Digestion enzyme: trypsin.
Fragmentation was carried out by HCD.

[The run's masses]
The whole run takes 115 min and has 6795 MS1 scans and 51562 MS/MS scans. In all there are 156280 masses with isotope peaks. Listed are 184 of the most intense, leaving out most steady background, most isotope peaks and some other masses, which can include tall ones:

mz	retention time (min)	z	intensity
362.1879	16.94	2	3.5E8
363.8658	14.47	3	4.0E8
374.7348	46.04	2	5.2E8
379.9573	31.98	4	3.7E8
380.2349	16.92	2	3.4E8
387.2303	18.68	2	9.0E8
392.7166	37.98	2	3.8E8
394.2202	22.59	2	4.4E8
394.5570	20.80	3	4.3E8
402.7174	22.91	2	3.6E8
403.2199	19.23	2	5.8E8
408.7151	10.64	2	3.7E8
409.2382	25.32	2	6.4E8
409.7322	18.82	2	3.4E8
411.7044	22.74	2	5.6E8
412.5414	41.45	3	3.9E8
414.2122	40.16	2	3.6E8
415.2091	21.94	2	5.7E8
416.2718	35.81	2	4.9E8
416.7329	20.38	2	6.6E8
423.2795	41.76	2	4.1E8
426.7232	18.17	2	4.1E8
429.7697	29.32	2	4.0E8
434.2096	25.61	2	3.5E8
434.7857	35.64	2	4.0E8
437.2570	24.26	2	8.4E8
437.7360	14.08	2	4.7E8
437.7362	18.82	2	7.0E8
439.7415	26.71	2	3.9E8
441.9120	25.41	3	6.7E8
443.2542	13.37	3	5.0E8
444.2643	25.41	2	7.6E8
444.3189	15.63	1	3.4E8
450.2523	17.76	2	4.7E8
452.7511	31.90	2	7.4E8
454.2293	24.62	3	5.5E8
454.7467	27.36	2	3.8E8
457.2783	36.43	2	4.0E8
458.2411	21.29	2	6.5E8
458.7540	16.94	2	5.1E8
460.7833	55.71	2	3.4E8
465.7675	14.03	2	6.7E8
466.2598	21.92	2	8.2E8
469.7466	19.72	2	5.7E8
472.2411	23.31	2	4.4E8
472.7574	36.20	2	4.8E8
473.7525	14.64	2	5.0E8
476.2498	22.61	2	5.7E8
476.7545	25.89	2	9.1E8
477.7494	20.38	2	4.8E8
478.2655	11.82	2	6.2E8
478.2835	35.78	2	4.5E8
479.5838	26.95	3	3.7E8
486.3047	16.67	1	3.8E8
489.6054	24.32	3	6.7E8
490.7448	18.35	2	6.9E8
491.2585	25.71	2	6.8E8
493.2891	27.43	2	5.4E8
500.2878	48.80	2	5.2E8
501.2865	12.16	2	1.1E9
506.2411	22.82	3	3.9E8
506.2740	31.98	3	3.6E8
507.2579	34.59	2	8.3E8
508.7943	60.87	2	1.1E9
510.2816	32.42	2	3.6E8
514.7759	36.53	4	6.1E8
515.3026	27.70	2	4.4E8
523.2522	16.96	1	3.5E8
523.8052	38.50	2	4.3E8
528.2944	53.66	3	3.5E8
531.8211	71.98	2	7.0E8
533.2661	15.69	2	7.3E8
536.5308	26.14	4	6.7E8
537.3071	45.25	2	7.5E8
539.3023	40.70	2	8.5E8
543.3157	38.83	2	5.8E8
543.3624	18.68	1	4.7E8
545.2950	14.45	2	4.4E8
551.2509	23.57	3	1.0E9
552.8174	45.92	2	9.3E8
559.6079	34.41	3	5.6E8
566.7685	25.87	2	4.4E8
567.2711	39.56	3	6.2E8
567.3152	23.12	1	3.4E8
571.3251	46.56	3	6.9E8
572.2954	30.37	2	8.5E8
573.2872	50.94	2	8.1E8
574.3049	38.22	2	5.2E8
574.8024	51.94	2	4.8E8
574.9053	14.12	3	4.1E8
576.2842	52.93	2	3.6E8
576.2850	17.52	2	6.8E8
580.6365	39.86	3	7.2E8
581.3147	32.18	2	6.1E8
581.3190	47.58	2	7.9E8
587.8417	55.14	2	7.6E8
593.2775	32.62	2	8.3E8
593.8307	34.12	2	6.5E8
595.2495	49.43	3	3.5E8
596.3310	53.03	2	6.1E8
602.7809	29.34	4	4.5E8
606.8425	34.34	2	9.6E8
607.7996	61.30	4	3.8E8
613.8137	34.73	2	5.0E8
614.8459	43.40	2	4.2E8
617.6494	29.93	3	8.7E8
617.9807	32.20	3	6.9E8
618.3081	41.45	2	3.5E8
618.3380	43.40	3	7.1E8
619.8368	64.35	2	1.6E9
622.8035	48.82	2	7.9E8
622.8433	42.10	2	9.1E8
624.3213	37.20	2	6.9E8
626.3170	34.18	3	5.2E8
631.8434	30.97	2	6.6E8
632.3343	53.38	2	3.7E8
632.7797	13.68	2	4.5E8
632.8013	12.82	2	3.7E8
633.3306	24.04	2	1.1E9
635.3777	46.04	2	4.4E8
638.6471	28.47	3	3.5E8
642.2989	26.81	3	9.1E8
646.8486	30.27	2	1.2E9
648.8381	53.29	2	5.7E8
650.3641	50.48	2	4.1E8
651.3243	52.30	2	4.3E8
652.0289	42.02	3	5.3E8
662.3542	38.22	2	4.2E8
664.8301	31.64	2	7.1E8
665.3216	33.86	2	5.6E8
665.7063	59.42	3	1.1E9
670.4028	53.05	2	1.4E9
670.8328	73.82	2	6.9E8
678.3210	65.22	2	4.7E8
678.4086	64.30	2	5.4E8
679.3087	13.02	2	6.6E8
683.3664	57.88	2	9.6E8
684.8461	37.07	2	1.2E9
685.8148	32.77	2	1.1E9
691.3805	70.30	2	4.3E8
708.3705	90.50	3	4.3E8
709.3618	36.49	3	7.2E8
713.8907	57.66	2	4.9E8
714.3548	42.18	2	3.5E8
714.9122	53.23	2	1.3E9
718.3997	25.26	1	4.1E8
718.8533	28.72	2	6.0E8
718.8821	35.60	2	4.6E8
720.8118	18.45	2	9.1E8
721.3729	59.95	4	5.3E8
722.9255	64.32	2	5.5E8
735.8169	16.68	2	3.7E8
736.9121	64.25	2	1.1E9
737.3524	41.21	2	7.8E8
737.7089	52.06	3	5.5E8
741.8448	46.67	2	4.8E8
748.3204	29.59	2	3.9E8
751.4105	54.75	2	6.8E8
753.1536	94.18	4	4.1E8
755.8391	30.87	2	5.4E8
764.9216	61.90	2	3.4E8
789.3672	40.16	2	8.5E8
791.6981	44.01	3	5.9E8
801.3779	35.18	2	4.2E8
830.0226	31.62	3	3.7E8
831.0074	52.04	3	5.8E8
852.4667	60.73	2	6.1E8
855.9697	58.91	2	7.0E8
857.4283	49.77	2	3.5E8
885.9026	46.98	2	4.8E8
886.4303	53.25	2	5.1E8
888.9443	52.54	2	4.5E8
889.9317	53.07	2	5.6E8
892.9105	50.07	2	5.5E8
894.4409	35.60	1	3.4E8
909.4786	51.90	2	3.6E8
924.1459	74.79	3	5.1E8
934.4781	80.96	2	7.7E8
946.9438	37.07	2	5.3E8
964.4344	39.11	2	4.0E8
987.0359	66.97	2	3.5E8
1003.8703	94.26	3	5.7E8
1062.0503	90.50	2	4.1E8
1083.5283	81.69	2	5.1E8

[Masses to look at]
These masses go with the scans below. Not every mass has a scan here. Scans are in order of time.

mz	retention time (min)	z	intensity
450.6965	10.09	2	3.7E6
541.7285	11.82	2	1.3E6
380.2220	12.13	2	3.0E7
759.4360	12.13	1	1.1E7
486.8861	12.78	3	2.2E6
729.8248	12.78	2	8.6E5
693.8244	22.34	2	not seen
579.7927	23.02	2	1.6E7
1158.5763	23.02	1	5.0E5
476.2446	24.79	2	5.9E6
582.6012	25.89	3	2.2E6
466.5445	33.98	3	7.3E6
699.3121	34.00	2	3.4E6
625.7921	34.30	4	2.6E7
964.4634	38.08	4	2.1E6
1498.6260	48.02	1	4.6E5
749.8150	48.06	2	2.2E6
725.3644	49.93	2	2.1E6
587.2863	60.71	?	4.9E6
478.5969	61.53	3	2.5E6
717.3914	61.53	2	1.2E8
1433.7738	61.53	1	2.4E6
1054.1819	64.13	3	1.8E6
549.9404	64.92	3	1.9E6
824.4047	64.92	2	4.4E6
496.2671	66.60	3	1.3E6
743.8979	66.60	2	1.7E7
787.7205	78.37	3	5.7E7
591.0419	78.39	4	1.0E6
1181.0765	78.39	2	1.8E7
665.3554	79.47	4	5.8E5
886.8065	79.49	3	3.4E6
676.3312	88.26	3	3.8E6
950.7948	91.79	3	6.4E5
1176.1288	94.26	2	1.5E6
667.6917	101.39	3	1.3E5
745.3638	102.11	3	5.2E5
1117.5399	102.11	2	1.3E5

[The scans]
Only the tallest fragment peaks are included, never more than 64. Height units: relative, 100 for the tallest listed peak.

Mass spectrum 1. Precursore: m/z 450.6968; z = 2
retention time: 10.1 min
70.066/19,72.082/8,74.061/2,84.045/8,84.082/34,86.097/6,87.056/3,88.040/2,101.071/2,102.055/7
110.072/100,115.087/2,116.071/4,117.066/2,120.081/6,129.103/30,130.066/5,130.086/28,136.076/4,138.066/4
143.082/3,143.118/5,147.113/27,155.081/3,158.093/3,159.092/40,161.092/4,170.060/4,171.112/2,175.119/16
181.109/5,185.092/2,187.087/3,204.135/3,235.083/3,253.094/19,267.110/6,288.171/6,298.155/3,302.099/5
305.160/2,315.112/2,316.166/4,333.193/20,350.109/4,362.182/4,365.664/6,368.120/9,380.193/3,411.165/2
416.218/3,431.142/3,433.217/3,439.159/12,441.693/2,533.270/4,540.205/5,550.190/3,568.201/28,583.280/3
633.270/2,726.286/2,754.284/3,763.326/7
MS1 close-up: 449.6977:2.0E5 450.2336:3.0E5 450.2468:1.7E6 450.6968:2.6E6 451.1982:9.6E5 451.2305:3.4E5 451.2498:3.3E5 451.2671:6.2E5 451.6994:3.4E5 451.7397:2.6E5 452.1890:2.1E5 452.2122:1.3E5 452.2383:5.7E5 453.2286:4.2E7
Ranking: {"HDDAEWK": 0.99}
Identified fragments: imm E-H2O 84.045; imm K-NH3 84.082; imm D 88.040; imm E 102.055; imm H 110.072; y1-H2O 129.103; y1-NH3 130.086; y1 147.113; imm W 159.092; b2-H2O 235.083; b2 253.094; internal DDA 302.099; y2-NH3 316.166; y2 333.193; b3-H2O 350.109; b3 368.120; a4 411.165; internal DDAE 431.142; b4 439.159; prec-H2O++ 441.693; y4 533.270; a5 540.205; b5-H2O 550.190; b5 568.201; a6 726.286; b6 754.284; y6 763.326

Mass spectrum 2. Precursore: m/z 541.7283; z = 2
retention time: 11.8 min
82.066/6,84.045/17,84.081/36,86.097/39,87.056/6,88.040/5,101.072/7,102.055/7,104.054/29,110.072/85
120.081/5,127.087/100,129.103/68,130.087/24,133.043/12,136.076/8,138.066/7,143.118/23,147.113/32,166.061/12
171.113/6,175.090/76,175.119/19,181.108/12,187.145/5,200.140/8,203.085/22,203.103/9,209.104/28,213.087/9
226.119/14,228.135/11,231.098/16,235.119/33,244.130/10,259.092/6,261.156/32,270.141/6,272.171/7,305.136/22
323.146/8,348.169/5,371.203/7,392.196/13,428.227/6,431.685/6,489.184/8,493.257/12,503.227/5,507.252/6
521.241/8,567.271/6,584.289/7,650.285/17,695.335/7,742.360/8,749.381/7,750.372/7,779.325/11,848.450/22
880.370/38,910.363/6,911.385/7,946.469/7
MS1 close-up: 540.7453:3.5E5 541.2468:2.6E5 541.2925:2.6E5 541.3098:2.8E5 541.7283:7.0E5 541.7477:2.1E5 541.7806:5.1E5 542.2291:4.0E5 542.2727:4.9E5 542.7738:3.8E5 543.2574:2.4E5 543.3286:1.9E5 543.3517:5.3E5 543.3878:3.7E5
Ranking: {"AMTEEEMNK": 0.99}
Identified fragments: imm E-H2O 84.045; imm K-NH3 84.081; imm N 87.056; imm E 102.055; imm M 104.054; y1-H2O 129.103; y1-NH3 130.087; y1 147.113; a2 175.090; b2 203.085; y2-NH3 244.130; y2 261.156; y3 392.196; y7-H2O++ 431.685; internal TEEE 489.184; y4-H2O 503.227; y4 521.241; y5 650.285; y6 779.325; y7 880.370

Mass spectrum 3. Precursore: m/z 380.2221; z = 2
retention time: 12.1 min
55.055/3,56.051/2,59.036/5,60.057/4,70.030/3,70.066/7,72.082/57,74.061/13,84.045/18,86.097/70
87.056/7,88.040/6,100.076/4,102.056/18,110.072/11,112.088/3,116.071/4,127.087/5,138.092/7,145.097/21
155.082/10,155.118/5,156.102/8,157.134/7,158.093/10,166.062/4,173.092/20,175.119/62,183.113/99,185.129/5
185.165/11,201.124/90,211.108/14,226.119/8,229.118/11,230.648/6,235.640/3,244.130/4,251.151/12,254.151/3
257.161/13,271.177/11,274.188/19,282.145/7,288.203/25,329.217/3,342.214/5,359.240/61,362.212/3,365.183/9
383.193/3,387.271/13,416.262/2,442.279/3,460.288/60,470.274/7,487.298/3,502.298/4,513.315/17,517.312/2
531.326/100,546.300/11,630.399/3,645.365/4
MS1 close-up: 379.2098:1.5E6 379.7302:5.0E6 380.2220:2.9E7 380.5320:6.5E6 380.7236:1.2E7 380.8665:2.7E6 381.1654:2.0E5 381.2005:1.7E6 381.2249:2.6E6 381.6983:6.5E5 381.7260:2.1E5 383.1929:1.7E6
Ranking: {"EVATAIR": 0.98}
Identified fragments: imm V 72.082; imm T 74.061; imm E-H2O 84.045; imm L/I 86.097; a1 102.056; imm R-NH3 112.088; internal AT-CO 145.097; internal AT-H2O 155.082; internal AI-CO 157.134; y1-NH3 158.093; internal AT 173.092; y1 175.119; internal AI 185.129; a2 201.124; b2-H2O 211.108; internal ATA-H2O 226.119; b2 229.118; y4++ 230.648; internal ATA 244.130; y5-H2O++ 257.161; y2-NH3 271.177; b3-H2O 282.145; y2 288.203; y3-NH3 342.214; y3 359.240; b4-H2O 383.193; y4-H2O 442.279; y4 460.288; y5-H2O 513.315; y5 531.326; y6 630.399

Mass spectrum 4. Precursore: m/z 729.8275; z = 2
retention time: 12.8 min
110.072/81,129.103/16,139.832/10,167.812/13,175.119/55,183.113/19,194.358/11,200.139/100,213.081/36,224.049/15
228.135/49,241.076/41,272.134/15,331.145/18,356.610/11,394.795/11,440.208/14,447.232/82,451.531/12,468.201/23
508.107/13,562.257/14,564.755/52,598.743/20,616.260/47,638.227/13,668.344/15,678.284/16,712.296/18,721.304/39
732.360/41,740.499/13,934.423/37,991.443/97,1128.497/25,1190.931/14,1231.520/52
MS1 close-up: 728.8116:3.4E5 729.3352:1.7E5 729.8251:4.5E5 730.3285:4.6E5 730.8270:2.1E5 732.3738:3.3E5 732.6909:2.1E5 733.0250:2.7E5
Ranking: {"NICHGSDAVDSANR": 0.99}
Identified fragments: imm H 110.072; y1 175.119; a2 200.139; internal CH-CO 213.081; b2 228.135; internal CH 241.076; y2-NH3 272.134; b3 331.145; a4 440.208; y4 447.232; b4 468.201; y5 562.257; y11++ 564.755; y12++ 616.260; prec-NH3++ 721.304; y7 732.360; y9 934.423; y10 991.443; y11 1128.497; y12 1231.520

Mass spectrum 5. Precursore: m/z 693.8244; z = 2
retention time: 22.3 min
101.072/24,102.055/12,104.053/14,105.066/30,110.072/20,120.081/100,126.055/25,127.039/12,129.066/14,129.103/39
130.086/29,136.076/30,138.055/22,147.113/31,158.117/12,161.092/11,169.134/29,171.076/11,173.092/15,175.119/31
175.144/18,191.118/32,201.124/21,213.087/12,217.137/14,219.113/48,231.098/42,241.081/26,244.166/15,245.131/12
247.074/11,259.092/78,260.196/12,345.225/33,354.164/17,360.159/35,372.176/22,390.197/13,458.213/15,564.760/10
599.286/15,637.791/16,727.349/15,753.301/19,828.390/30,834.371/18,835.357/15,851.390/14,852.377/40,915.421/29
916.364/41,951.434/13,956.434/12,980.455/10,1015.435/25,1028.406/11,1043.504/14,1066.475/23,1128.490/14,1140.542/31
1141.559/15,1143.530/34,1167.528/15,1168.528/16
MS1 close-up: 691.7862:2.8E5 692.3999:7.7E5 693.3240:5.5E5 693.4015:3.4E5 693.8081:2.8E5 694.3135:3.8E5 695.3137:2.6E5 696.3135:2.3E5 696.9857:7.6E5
Ranking: unidentified

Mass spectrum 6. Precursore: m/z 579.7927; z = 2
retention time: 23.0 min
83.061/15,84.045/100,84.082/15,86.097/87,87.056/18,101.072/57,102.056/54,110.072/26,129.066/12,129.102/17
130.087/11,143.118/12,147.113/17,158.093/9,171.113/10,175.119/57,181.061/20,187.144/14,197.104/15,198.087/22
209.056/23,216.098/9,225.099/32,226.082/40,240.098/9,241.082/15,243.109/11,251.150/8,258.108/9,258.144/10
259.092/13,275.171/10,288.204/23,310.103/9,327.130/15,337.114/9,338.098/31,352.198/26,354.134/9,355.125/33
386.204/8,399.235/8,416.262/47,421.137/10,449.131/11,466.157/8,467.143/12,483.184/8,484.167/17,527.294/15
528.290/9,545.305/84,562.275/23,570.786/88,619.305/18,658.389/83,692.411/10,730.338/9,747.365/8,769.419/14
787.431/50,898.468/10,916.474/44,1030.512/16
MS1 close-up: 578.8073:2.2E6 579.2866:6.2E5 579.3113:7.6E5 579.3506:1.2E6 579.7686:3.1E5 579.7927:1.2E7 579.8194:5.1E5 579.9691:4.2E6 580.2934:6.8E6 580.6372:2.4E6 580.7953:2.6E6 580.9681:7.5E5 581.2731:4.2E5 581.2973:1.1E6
Ranking: {"QNEELEQIR": 0.99}
Identified fragments: imm E-H2O 84.045; imm L/I 86.097; imm N 87.056; a1 101.072; imm E 102.056; y1-NH3 158.093; y1 175.119; b2-H2O 225.099; b2-NH3 226.082; internal EQ-H2O 240.098; internal EE-H2O 241.082; b2 243.109; internal EQ 258.108; internal EE 259.092; y2 288.204; b3-NH3 355.125; y3-NH3 399.235; y3 416.262; b4-H2O 483.184; b4-NH3 484.167; y4-H2O 527.294; y4 545.305; prec-H2O++ 570.786; y5 658.389; y6-H2O 769.419; y6 787.431; y7-H2O 898.468; y7 916.474; y8 1030.512

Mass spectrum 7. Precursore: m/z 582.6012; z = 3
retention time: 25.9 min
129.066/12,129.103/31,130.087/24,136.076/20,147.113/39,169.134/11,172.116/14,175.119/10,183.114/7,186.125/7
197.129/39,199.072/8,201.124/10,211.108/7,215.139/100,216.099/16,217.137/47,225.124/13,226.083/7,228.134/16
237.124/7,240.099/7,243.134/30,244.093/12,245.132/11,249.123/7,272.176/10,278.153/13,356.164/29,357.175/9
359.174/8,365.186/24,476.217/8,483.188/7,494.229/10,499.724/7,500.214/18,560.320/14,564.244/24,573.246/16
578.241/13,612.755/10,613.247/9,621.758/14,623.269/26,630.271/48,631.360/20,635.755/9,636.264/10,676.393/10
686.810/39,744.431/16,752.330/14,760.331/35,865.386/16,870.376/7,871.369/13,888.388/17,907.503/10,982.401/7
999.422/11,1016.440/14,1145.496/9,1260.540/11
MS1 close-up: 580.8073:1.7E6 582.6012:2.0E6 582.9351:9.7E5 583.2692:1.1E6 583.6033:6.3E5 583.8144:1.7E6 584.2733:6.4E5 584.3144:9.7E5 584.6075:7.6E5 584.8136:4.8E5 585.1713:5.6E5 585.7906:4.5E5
Ranking: {"ELMLNEQQHEESMK": 0.99}
Identified fragments: y1-H2O 129.103; y1-NH3 130.087; y1 147.113; a2 215.139; internal NE-CO 216.099; internal LM-CO 217.137; b2-H2O 225.124; internal NE-H2O 226.083; internal LN 228.134; b2 243.134; internal NE 244.093; internal LM 245.132; y2 278.153; b3-H2O 356.164; internal LNE 357.175; internal MLN 359.174; y3 365.186; y4-H2O 476.217; internal HEES 483.188; y4 494.229; y8-H2O++ 499.724; y8-NH3++ 500.214; y9-H2O++ 564.244; y9++ 573.246; y10-NH3++ 621.758; y5 623.269; y10++ 630.271; y11++ 686.810; y12++ 752.330; y6 760.331; y7-H2O 870.376; y7-NH3 871.369; y7 888.388; y8-NH3 999.422; y8 1016.440; y9 1145.496

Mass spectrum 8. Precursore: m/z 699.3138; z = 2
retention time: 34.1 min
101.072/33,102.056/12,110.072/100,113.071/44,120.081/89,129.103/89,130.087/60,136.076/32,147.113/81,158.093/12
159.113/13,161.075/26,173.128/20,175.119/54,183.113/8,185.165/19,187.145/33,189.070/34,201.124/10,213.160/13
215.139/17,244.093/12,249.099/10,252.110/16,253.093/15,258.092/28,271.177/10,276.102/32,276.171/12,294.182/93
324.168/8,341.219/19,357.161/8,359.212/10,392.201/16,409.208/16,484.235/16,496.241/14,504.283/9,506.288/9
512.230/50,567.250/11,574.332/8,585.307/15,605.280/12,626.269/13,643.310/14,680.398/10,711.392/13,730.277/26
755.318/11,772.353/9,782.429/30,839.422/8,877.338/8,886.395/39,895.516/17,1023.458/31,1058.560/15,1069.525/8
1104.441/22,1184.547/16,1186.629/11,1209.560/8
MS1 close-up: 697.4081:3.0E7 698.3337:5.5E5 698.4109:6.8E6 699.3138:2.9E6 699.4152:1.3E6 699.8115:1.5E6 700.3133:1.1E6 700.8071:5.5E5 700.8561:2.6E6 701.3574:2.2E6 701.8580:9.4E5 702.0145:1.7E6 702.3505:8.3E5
Ranking: {"GMSVHNEFSDFK": 0.99}
Identified fragments: imm E 102.056; imm H 110.072; imm F 120.081; y1-H2O 129.103; y1-NH3 130.087; y1 147.113; a2 161.075; b2 189.070; internal NE 244.093; internal HN 252.110; b3-H2O 258.092; b3 276.102; y2-H2O 276.171; y2 294.182; internal SVH 324.168; b4-H2O 357.161; y3 409.208; a5 484.235; y4 496.241; b5 512.230; y10++ 605.280; b6 626.269; y5 643.310; b7 755.318; y6 772.353; y7 886.395; y8 1023.458; b10 1104.441; y10 1209.560

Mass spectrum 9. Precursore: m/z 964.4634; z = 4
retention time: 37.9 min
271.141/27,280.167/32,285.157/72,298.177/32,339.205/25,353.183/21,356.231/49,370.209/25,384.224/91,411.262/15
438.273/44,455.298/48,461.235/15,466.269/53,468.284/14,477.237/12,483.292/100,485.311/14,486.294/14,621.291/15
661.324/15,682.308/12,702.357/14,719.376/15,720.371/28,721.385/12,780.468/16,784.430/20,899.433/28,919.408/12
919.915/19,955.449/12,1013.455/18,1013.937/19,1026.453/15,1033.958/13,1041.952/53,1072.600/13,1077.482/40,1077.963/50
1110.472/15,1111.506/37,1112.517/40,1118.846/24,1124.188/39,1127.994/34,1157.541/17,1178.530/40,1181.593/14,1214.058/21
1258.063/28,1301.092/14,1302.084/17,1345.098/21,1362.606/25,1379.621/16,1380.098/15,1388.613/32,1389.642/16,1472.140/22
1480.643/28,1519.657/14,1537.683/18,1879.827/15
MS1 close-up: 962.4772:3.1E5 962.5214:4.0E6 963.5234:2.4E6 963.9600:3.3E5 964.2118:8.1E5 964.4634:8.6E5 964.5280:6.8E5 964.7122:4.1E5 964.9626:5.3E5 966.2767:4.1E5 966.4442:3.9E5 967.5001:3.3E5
Ranking: {"LGNVVPTVLGQSSSSATTAGTSSATTDHNPDHTAENEAK as its M+2 isotope": 0.90}
Identified fragments: internal GNV 271.141; internal VPT-H2O 280.167; b3 285.157; internal VPT 298.177; a4 356.231; internal GNVV 370.209; b4 384.224; internal PTVL 411.262; a5 455.298; y4 461.235; b5-NH3 466.269; internal PTVLG 468.284; b5 483.292; y6 661.324; b8 780.468; y8 899.433; y17++ 919.408; y17++ iso1 919.915; y19++ 1013.455; y20++ 1041.952; y21++ 1077.482; y10 1111.506; y10 iso1 1112.517; y34+++ 1124.188; y22++ 1127.994; y23++ 1178.530; y24++ 1214.058; y26++ 1301.092; y12 1362.606; y28-NH3++ 1379.621; y30-NH3++ 1472.140; y30++ 1480.643

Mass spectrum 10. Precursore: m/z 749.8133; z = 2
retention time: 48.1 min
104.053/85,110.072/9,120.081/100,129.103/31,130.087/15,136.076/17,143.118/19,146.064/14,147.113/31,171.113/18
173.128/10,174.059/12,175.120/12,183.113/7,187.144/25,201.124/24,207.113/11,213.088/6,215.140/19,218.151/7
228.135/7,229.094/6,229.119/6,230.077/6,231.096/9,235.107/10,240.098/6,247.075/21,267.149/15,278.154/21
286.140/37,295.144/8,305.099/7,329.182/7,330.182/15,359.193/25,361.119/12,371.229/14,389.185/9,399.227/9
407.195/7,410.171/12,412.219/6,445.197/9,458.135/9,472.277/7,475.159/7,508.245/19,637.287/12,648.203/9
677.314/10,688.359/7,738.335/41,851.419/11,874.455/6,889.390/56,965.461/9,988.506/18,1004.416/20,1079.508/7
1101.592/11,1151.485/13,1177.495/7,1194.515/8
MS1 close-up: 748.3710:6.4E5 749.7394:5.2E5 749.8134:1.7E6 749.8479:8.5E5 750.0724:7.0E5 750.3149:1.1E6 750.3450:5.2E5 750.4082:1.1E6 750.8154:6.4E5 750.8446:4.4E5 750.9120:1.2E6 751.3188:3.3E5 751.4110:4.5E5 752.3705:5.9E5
Ranking: {"[Acetyl]-MMDNNITETEMK": 0.99}
Identified fragments: imm M 104.053; y1-H2O 129.103; y1-NH3 130.087; a1 146.064; y1 147.113; b1 174.059; y2 278.154; b2 305.099; internal NIT 329.182; internal MDN 361.119; y3-H2O 389.185; y3 407.195; internal MDNN 475.159; y4 508.245; y5 637.287; y6 738.335; y7 851.419; y8 965.461; y9 1079.508; y10-NH3 1177.495
Likely co-fragmented peptide: AVDIINSVNLDQAK, 2+, precursor 750.41. Ions: b2 171.113; y2 218.151; b3 286.140; b4 399.227; y6 688.359; y9 988.506; y10 1101.592

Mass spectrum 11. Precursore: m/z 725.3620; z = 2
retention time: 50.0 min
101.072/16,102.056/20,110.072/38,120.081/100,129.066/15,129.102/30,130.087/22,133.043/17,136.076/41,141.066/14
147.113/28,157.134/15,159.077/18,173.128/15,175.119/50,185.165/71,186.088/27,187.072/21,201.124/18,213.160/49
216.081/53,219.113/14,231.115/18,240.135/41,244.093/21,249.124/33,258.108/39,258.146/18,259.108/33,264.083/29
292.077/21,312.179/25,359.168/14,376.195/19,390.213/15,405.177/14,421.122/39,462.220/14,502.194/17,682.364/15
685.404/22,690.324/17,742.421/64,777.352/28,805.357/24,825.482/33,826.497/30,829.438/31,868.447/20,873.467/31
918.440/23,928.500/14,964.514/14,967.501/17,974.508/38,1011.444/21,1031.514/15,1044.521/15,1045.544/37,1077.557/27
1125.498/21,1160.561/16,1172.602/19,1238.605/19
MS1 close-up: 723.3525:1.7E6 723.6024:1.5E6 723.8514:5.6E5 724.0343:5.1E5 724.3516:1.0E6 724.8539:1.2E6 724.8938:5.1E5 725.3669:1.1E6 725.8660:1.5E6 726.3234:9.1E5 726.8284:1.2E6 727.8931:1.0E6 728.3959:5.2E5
Ranking: {"ADAFATMGPLVSNR": 0.99}
Identified fragments: imm F 120.081; a2 159.077; y1 175.119; b2 187.072; b3 258.108; y3-NH3 359.168; y3 376.195; b4 405.177; y6 685.404; y7 742.421; y8 873.467; y9 974.508; y10 1045.544
Likely co-fragmented peptide: IVLNSFSNGEWGK, 2+, precursor 725.87. Ions: y1 147.113; b2 213.160; y3 390.213; y6 690.324; y7 777.352; y10 1125.498

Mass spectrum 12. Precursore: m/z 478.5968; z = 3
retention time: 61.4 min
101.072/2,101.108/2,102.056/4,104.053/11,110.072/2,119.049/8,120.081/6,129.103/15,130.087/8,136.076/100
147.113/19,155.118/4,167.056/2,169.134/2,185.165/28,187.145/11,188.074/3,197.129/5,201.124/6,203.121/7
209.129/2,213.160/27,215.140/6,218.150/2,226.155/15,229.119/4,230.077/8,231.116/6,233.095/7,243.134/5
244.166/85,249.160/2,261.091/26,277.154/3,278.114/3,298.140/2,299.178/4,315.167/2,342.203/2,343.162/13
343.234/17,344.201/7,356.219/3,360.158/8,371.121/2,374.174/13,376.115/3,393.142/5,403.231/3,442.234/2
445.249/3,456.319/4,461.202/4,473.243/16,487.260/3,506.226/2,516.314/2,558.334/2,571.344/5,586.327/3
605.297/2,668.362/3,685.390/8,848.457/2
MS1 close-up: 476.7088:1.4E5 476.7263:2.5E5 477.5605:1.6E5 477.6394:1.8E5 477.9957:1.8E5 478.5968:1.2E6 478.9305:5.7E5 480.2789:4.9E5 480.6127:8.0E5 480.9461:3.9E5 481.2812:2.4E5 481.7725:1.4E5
Ranking: {"IVMELYNDIVPK": 0.99}
Identified fragments: imm K 101.108; imm E 102.056; imm M 104.053; y1-H2O 129.103; y1-NH3 130.087; imm Y 136.076; y1 147.113; internal VP-CO 169.134; a2 185.165; internal VP 197.129; internal DI-CO 201.124; internal VM-CO 203.121; b2 213.160; internal EL-CO 215.140; y2-H2O 226.155; internal DI 229.119; internal ND 230.077; internal VM 231.116; internal ME-CO 233.095; internal EL 243.134; y2 244.166; internal LY-CO 249.160; internal ME 261.091; internal LY 277.154; internal YN 278.114; internal NDI 343.162; y3 343.234; b3 344.201; internal VME 360.158; internal MEL 374.174; internal YND 393.142; internal NDIV 442.234; a4 445.249; y4 456.319; b4 473.243; internal LYND 506.226; a5 558.334; y5 571.344; b5 586.327; y6-NH3 668.362; y6 685.390; y7 848.457

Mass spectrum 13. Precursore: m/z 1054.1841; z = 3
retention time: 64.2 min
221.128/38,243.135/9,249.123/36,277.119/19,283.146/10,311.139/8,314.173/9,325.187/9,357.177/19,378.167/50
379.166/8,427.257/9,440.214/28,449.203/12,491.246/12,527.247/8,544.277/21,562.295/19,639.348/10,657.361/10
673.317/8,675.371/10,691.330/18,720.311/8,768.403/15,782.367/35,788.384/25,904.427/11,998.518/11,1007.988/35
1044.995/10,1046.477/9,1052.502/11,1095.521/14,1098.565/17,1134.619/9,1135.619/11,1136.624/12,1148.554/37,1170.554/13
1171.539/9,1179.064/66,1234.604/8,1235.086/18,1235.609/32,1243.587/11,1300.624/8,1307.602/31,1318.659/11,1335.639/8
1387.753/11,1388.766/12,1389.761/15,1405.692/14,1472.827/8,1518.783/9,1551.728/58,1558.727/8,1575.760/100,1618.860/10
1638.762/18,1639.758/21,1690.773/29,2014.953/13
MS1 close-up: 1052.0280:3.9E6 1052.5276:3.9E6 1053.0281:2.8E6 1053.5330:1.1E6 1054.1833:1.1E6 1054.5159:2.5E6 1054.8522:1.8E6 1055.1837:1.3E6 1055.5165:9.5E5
Ranking: {"TFEIALEPASSPNIDPNEHTTQFMTITR": 0.90}
Identified fragments: a2 221.128; internal EI 243.135; b2 249.123; internal FE 277.119; internal EIA 314.173; internal PNI 325.187; b3 378.167; internal EIAL 427.257; internal PNID 440.214; b4 491.246; b5-H2O 544.277; b5 562.295; b6-H2O 657.361; b6 675.371; y6 768.403; y13++ 788.384; y17++ 1007.988; y9 1098.565; y21-NH3++ 1170.554; y21++ 1179.064; y22-H2O++ 1234.604; y22-NH3++ 1235.086; y10 1235.609; y22++ 1243.587; y24++ 1335.639; y13-NH3 1558.727; y13 1575.760; y14 1690.773; y17 2014.953

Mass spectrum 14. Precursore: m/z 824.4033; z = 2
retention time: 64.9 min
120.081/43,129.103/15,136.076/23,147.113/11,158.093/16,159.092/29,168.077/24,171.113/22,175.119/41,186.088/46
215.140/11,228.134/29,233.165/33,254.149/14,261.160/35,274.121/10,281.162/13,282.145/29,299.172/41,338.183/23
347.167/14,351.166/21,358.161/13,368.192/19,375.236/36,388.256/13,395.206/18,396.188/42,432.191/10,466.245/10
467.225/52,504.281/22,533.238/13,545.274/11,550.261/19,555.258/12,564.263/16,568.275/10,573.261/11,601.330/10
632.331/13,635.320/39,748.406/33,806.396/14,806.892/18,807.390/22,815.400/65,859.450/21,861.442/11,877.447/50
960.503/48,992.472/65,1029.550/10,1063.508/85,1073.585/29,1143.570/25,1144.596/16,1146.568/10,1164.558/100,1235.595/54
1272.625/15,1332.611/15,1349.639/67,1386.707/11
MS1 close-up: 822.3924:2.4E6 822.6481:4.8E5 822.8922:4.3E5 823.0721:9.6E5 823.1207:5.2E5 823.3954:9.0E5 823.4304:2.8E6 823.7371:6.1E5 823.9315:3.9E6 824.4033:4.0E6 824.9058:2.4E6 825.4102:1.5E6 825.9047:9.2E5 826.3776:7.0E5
Ranking: {"QGLNATADEIMESIR": 0.99}
Identified fragments: a2 158.093; b2-H2O 168.077; y1 175.119; b2 186.088; internal LN 228.134; b3-H2O 281.162; b3-NH3 282.145; b3 299.172; internal DEI 358.161; y3 375.236; b4-H2O 395.206; b4-NH3 396.188; b5-H2O 466.245; b5-NH3 467.225; y4 504.281; b6-NH3 568.275; y5 635.320; y6 748.406; prec-H2O++ 815.400; y7 877.447; y8 992.472; y9 1063.508; y10 1164.558; y11 1235.595; y12-NH3 1332.611; y12 1349.639
Likely co-fragmented peptide: IGESWITNLDELQK, 2+, precursor 823.43. Ions: y1 147.113; b2 171.113; y3 388.256; y5 632.331; y7 859.450; y8 960.503; y9 1073.585

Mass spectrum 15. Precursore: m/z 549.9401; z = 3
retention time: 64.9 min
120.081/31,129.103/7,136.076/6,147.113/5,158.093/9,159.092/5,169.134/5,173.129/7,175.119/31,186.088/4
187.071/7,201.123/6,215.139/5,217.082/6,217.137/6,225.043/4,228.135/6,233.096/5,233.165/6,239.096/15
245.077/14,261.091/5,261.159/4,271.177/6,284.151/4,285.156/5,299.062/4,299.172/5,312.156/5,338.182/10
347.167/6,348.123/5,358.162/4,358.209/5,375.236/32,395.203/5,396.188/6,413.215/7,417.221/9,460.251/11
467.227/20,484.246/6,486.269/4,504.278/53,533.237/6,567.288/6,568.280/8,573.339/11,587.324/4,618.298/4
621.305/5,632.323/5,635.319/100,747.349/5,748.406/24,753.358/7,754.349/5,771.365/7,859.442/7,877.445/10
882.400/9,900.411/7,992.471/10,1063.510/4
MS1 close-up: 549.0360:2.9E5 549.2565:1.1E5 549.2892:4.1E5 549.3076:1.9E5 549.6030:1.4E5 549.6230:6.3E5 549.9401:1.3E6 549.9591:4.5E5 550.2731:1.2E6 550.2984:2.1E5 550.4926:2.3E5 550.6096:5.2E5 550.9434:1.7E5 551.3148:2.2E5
Same neutral mass as scan 14, in a different charge state and at about the same time. Recurring here: that scan's y1, y3, y4, y5, y6, y7, y8 and y9.
Ranking: {"QGLNATADEIMESIR": 0.99}
Identified fragments: a2 158.093; internal SI-CO 173.129; y1 175.119; b2 186.088; internal AD 187.071; internal SI 201.123; internal ES 217.082; internal LN 228.135; internal ME-CO 233.096; internal DE 245.077; internal ME 261.091; a3 271.177; internal GLN 285.156; b3 299.172; internal MES 348.123; internal DEI 358.162; y3-NH3 358.209; y3 375.236; b4-H2O 395.203; b4-NH3 396.188; b4 413.215; b5-NH3 467.227; y4-H2O 486.269; y4 504.278; b6-H2O 567.288; y11++ 618.298; y5 635.319; y6 748.406; b8-H2O 753.358; b8 771.365; y7-H2O 859.442; y7 877.445; b9-H2O 882.400; b9 900.411; y8 992.471; y9 1063.510

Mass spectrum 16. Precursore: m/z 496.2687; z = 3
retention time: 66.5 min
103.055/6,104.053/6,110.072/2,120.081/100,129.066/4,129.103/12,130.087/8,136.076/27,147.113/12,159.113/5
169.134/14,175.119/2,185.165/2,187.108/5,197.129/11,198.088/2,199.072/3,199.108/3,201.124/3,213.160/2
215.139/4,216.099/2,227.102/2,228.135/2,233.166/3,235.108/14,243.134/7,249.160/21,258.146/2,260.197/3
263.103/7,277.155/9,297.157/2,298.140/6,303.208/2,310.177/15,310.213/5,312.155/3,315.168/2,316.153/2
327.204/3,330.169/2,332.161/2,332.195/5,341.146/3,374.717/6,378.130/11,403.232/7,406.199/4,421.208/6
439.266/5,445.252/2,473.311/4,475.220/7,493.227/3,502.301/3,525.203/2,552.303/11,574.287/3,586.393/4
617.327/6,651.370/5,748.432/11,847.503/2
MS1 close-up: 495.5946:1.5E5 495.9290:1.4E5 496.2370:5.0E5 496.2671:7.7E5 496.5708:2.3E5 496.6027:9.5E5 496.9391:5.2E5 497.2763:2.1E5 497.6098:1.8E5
Ranking: {"YIESVFPVLEYK": 0.99}
Identified fragments: imm F 120.081; y1-H2O 129.103; y1-NH3 130.087; imm Y 136.076; y1 147.113; internal SV-CO 159.113; internal PV-CO 169.134; internal VL-CO 185.165; internal SV 187.108; internal PV 197.129; internal VL 213.160; internal IE-CO 215.139; internal IE 243.134; a2 249.160; b2 277.155; internal ESV-H2O 298.140; y2 310.177; internal PVL 310.213; internal IES-H2O 312.155; internal ESV 316.153; internal IES 330.169; y6++ 374.717; b3 406.199; y3-H2O 421.208; b4-H2O 475.220; b4 493.227; y4 552.303; b5-H2O 574.287; y5 651.370; y6 748.432

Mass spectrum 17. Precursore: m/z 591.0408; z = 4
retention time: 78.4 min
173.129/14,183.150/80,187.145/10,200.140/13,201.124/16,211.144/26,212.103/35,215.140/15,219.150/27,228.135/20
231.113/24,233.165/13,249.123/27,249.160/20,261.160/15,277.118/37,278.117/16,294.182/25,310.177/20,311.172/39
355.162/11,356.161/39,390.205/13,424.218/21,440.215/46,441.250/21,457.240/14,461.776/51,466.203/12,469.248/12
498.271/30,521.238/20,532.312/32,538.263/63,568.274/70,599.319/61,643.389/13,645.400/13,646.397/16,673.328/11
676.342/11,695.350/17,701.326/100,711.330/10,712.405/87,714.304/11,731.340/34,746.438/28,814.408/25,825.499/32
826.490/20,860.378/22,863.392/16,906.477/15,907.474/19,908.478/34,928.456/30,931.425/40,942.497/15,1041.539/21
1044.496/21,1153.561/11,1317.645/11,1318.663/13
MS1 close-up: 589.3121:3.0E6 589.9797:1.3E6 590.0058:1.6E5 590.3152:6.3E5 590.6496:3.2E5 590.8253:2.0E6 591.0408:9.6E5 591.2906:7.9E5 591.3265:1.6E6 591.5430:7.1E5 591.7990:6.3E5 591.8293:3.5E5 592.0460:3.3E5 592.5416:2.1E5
Ranking: {"PNVEQYEAIFELNLYNNYK": 0.99}
Identified fragments: b2 212.103; y2 310.177; b3 311.172; internal IFE 390.205; y3 424.218; b4 440.215; y4-NH3 521.238; y4 538.263; b5 568.274; y5 701.326; b6-NH3 714.304; b6 731.340; y6 814.408; b7 860.378; y7 928.456; b8 931.425; y8 1041.539; b9 1044.496; y9-NH3 1153.561; y10 1317.645

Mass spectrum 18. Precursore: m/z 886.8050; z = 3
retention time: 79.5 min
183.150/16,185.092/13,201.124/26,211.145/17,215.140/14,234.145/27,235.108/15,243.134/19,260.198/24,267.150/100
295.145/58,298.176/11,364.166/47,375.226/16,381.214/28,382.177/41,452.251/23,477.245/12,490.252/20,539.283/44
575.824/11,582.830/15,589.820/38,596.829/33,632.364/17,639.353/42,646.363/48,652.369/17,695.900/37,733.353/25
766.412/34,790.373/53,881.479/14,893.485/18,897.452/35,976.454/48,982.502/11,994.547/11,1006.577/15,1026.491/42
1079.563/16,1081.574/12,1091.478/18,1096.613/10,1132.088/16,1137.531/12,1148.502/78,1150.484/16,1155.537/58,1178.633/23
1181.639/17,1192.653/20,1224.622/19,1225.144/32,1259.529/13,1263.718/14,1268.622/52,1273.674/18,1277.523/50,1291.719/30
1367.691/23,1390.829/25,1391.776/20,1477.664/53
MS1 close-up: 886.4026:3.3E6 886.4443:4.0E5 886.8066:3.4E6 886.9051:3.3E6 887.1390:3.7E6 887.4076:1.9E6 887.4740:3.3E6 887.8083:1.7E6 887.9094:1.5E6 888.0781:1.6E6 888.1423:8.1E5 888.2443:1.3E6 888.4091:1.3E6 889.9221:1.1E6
Ranking: {"LPSVQVRPEWVVLEEMNLSAFSK": 0.99}
Identified fragments: a2 183.150; b2 211.145; y2 234.145; b3 298.176; y3 381.214; y4 452.251; y5 539.283; b10++ 596.829; b11++ 646.363; y6 652.369; b12++ 695.900; y7 766.412; b15++ 881.479; y8 897.452; b9 1006.577; y9 1026.491; y10-H2O 1137.531; y10 1155.537; b10 1192.653; a11 1263.718; y11 1268.622; b11 1291.719; y12 1367.691
Likely co-fragmented peptide: FFSLEGDWGGWDDLK, 2+, precursor 886.40. Ions: y2 260.198; b2 295.145; y3 375.226; b3 382.177; y4 490.252; y6 733.353; y7 790.373; y8 976.454; y9 1091.478; y10 1148.502; y13 1477.664

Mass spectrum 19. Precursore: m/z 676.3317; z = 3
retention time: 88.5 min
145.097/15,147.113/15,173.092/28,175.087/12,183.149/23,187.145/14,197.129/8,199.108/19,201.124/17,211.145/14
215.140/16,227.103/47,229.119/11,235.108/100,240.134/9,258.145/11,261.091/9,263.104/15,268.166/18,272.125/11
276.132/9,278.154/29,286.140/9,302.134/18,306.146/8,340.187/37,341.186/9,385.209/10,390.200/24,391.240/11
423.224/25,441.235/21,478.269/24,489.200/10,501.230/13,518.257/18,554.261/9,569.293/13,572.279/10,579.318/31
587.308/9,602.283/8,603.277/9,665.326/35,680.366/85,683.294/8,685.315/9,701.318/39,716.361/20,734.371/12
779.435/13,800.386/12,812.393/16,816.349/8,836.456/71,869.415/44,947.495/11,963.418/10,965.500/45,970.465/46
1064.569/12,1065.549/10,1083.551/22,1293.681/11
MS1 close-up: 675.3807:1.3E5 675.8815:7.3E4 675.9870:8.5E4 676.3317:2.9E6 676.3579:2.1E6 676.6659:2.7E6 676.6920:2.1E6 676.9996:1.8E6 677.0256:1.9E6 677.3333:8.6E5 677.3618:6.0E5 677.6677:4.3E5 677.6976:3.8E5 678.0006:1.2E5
Ranking: {"DFPELTMEVEGVTTSIMK": 0.99}
Identified fragments: y1 147.113; a2 235.108; internal GVT-H2O 240.134; internal GVT 258.145; b2 263.104; y2 278.154; internal VEG 286.140; internal PEL 340.187; internal VEGV 385.209; y3 391.240; internal PELT 441.235; y4 478.269; b4 489.200; internal PELTM 572.279; y5 579.318; b5 602.283; y6 680.366; b6-H2O 685.315; internal PELTME 701.318; y7 779.435; y8 836.456; y9-H2O 947.495; b8 963.418; y9 965.500; y10 1064.569
Likely co-fragmented peptide: ATITAEFPILTGFFQNEK, 3+, precursor 676.36. Ions: b2 173.092; y3 390.200; y4 518.257; b6 587.308; y5 665.326; b7 734.371; y6 812.393; y7 869.415; y8 970.465; y9 1083.551; y11 1293.681

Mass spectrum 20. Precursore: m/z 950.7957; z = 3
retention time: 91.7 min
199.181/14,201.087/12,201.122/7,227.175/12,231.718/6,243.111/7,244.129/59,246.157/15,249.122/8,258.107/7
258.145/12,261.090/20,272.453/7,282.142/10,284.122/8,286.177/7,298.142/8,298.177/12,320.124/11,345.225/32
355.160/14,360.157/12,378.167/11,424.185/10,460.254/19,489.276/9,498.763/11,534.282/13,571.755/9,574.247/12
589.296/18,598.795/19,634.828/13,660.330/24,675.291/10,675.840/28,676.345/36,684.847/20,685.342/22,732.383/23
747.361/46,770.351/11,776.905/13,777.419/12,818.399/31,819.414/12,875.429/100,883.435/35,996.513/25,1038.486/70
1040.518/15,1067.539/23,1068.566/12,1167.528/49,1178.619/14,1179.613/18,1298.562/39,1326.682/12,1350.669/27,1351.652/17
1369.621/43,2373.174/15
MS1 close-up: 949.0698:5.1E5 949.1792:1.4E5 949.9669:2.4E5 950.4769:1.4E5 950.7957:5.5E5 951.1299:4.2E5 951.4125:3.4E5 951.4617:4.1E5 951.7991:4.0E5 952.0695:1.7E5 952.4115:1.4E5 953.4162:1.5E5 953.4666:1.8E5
Ranking: {"IIGPNAGEMIAEATLAMEYGASAEDVAR": 0.99}
Identified fragments: a2 199.181; internal AE 201.087; b2 227.175; internal NAG 243.111; y2 246.157; internal AGE 258.107; internal EM 261.090; internal ATL 286.177; y3 345.225; y4 460.254; y5 589.296; y6 660.330; y7 747.361; y8 818.399; y9 875.429; b9 883.435; b10 996.513; y10 1038.486; b11 1067.539; y11 1167.528; y12 1298.562; b14-H2O 1350.669; b14-NH3 1351.652; y13 1369.621

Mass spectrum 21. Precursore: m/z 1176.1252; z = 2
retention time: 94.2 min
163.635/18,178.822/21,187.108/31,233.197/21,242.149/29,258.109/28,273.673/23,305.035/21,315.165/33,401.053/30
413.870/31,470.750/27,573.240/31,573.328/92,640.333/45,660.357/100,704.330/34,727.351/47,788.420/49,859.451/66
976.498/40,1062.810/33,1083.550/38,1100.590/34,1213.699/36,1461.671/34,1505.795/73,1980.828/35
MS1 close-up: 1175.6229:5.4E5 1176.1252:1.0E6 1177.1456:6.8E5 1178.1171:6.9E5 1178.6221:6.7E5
Ranking: not identified

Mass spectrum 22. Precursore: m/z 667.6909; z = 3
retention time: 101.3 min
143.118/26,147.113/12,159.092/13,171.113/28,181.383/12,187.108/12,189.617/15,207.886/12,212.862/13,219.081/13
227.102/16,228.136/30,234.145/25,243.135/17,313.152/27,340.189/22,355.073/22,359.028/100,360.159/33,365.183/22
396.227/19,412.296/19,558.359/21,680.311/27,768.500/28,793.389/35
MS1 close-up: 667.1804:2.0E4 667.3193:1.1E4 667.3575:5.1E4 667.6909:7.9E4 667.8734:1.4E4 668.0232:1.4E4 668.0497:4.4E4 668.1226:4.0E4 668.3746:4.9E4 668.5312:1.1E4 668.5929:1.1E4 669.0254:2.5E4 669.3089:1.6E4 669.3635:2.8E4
Ranking: {"GLGLVPNTVQEVLEWMSK as its M+1 isotope": 0.90}
Identified fragments: a2 143.118; y1 147.113; imm W 159.092; b2 171.113; b3 228.136; y2 234.145; internal PNT 313.152; y3 365.183; y5 680.311; y6 793.389

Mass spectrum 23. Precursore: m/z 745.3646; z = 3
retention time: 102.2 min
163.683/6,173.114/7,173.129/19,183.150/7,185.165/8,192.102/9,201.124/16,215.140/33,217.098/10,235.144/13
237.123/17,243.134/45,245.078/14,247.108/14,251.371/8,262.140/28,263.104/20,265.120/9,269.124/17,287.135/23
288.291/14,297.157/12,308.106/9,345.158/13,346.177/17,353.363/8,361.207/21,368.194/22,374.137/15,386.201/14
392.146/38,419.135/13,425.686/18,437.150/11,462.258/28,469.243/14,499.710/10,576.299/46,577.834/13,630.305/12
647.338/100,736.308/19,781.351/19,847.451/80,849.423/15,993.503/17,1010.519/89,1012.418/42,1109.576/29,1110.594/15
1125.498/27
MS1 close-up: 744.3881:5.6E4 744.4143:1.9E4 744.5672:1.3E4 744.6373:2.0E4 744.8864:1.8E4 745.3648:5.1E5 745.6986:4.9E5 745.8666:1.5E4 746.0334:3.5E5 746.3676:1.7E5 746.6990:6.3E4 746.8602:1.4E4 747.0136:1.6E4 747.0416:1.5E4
Ranking: {"LEFDEFC[Carbamidomethyl]ALVYTVANTVDK": 0.99}
Identified fragments: internal TV-CO 173.129; internal TV 201.124; a2 215.140; internal YT-CO 237.123; b2 243.134; internal DE 245.078; internal YT-H2O 247.108; y2 262.140; internal FD 263.104; internal YT 265.120; internal ANT-H2O 269.124; internal ANT 287.135; internal FC[Carbamidomethyl] 308.106; internal C[Carbamidomethyl]AL 345.158; y3 361.207; internal EFD-H2O 374.137; internal EFD 392.146; internal EFC[Carbamidomethyl] 437.150; y4 462.258; y5 576.299; y6-NH3 630.305; y6 647.338; b6 781.351; y8 847.451; y9-NH3 993.503; y9 1010.519; b8 1012.418; y10 1109.576; b9 1125.498

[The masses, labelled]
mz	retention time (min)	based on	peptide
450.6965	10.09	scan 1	HDDAEWK
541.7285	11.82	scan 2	AMTEEEMNK
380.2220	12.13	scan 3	EVATAIR
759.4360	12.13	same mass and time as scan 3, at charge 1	EVATAIR
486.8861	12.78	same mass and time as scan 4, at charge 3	NICHGSDAVDSANR
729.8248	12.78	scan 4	NICHGSDAVDSANR
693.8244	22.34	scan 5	unlabelled
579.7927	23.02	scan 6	QNEELEQIR
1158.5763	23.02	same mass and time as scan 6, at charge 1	QNEELEQIR
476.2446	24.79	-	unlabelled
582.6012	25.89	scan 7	ELMLNEQQHEESMK
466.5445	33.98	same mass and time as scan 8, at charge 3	GMSVHNEFSDFK
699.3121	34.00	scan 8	GMSVHNEFSDFK
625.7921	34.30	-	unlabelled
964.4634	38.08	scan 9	LGNVVPTVLGQSSSSATTAGTSSATTDHNPDHTAENEAK as its M+2 isotope
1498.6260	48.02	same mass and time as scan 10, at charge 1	[Acetyl]-MMDNNITETEMK
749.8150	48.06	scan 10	[Acetyl]-MMDNNITETEMK
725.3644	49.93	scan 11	ADAFATMGPLVSNR
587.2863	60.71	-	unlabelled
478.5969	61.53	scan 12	IVMELYNDIVPK
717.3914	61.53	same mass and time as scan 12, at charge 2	IVMELYNDIVPK
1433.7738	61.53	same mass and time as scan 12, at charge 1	IVMELYNDIVPK
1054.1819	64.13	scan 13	TFEIALEPASSPNIDPNEHTTQFMTITR
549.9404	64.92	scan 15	QGLNATADEIMESIR
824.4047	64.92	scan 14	QGLNATADEIMESIR
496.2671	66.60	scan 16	YIESVFPVLEYK
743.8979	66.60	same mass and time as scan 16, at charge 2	YIESVFPVLEYK
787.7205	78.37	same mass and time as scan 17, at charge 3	PNVEQYEAIFELNLYNNYK
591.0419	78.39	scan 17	PNVEQYEAIFELNLYNNYK
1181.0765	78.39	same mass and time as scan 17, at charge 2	PNVEQYEAIFELNLYNNYK
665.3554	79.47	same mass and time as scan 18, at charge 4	LPSVQVRPEWVVLEEMNLSAFSK
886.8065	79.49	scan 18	LPSVQVRPEWVVLEEMNLSAFSK
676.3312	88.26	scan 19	DFPELTMEVEGVTTSIMK
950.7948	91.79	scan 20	IIGPNAGEMIAEATLAMEYGASAEDVAR
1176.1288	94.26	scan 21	unlabelled
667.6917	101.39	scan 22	GLGLVPNTVQEVLEWMSK as its M+1 isotope
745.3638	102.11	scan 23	LEFDEFC[Carbamidomethyl]ALVYTVANTVDK
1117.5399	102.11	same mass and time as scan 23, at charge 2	LEFDEFC[Carbamidomethyl]ALVYTVANTVDK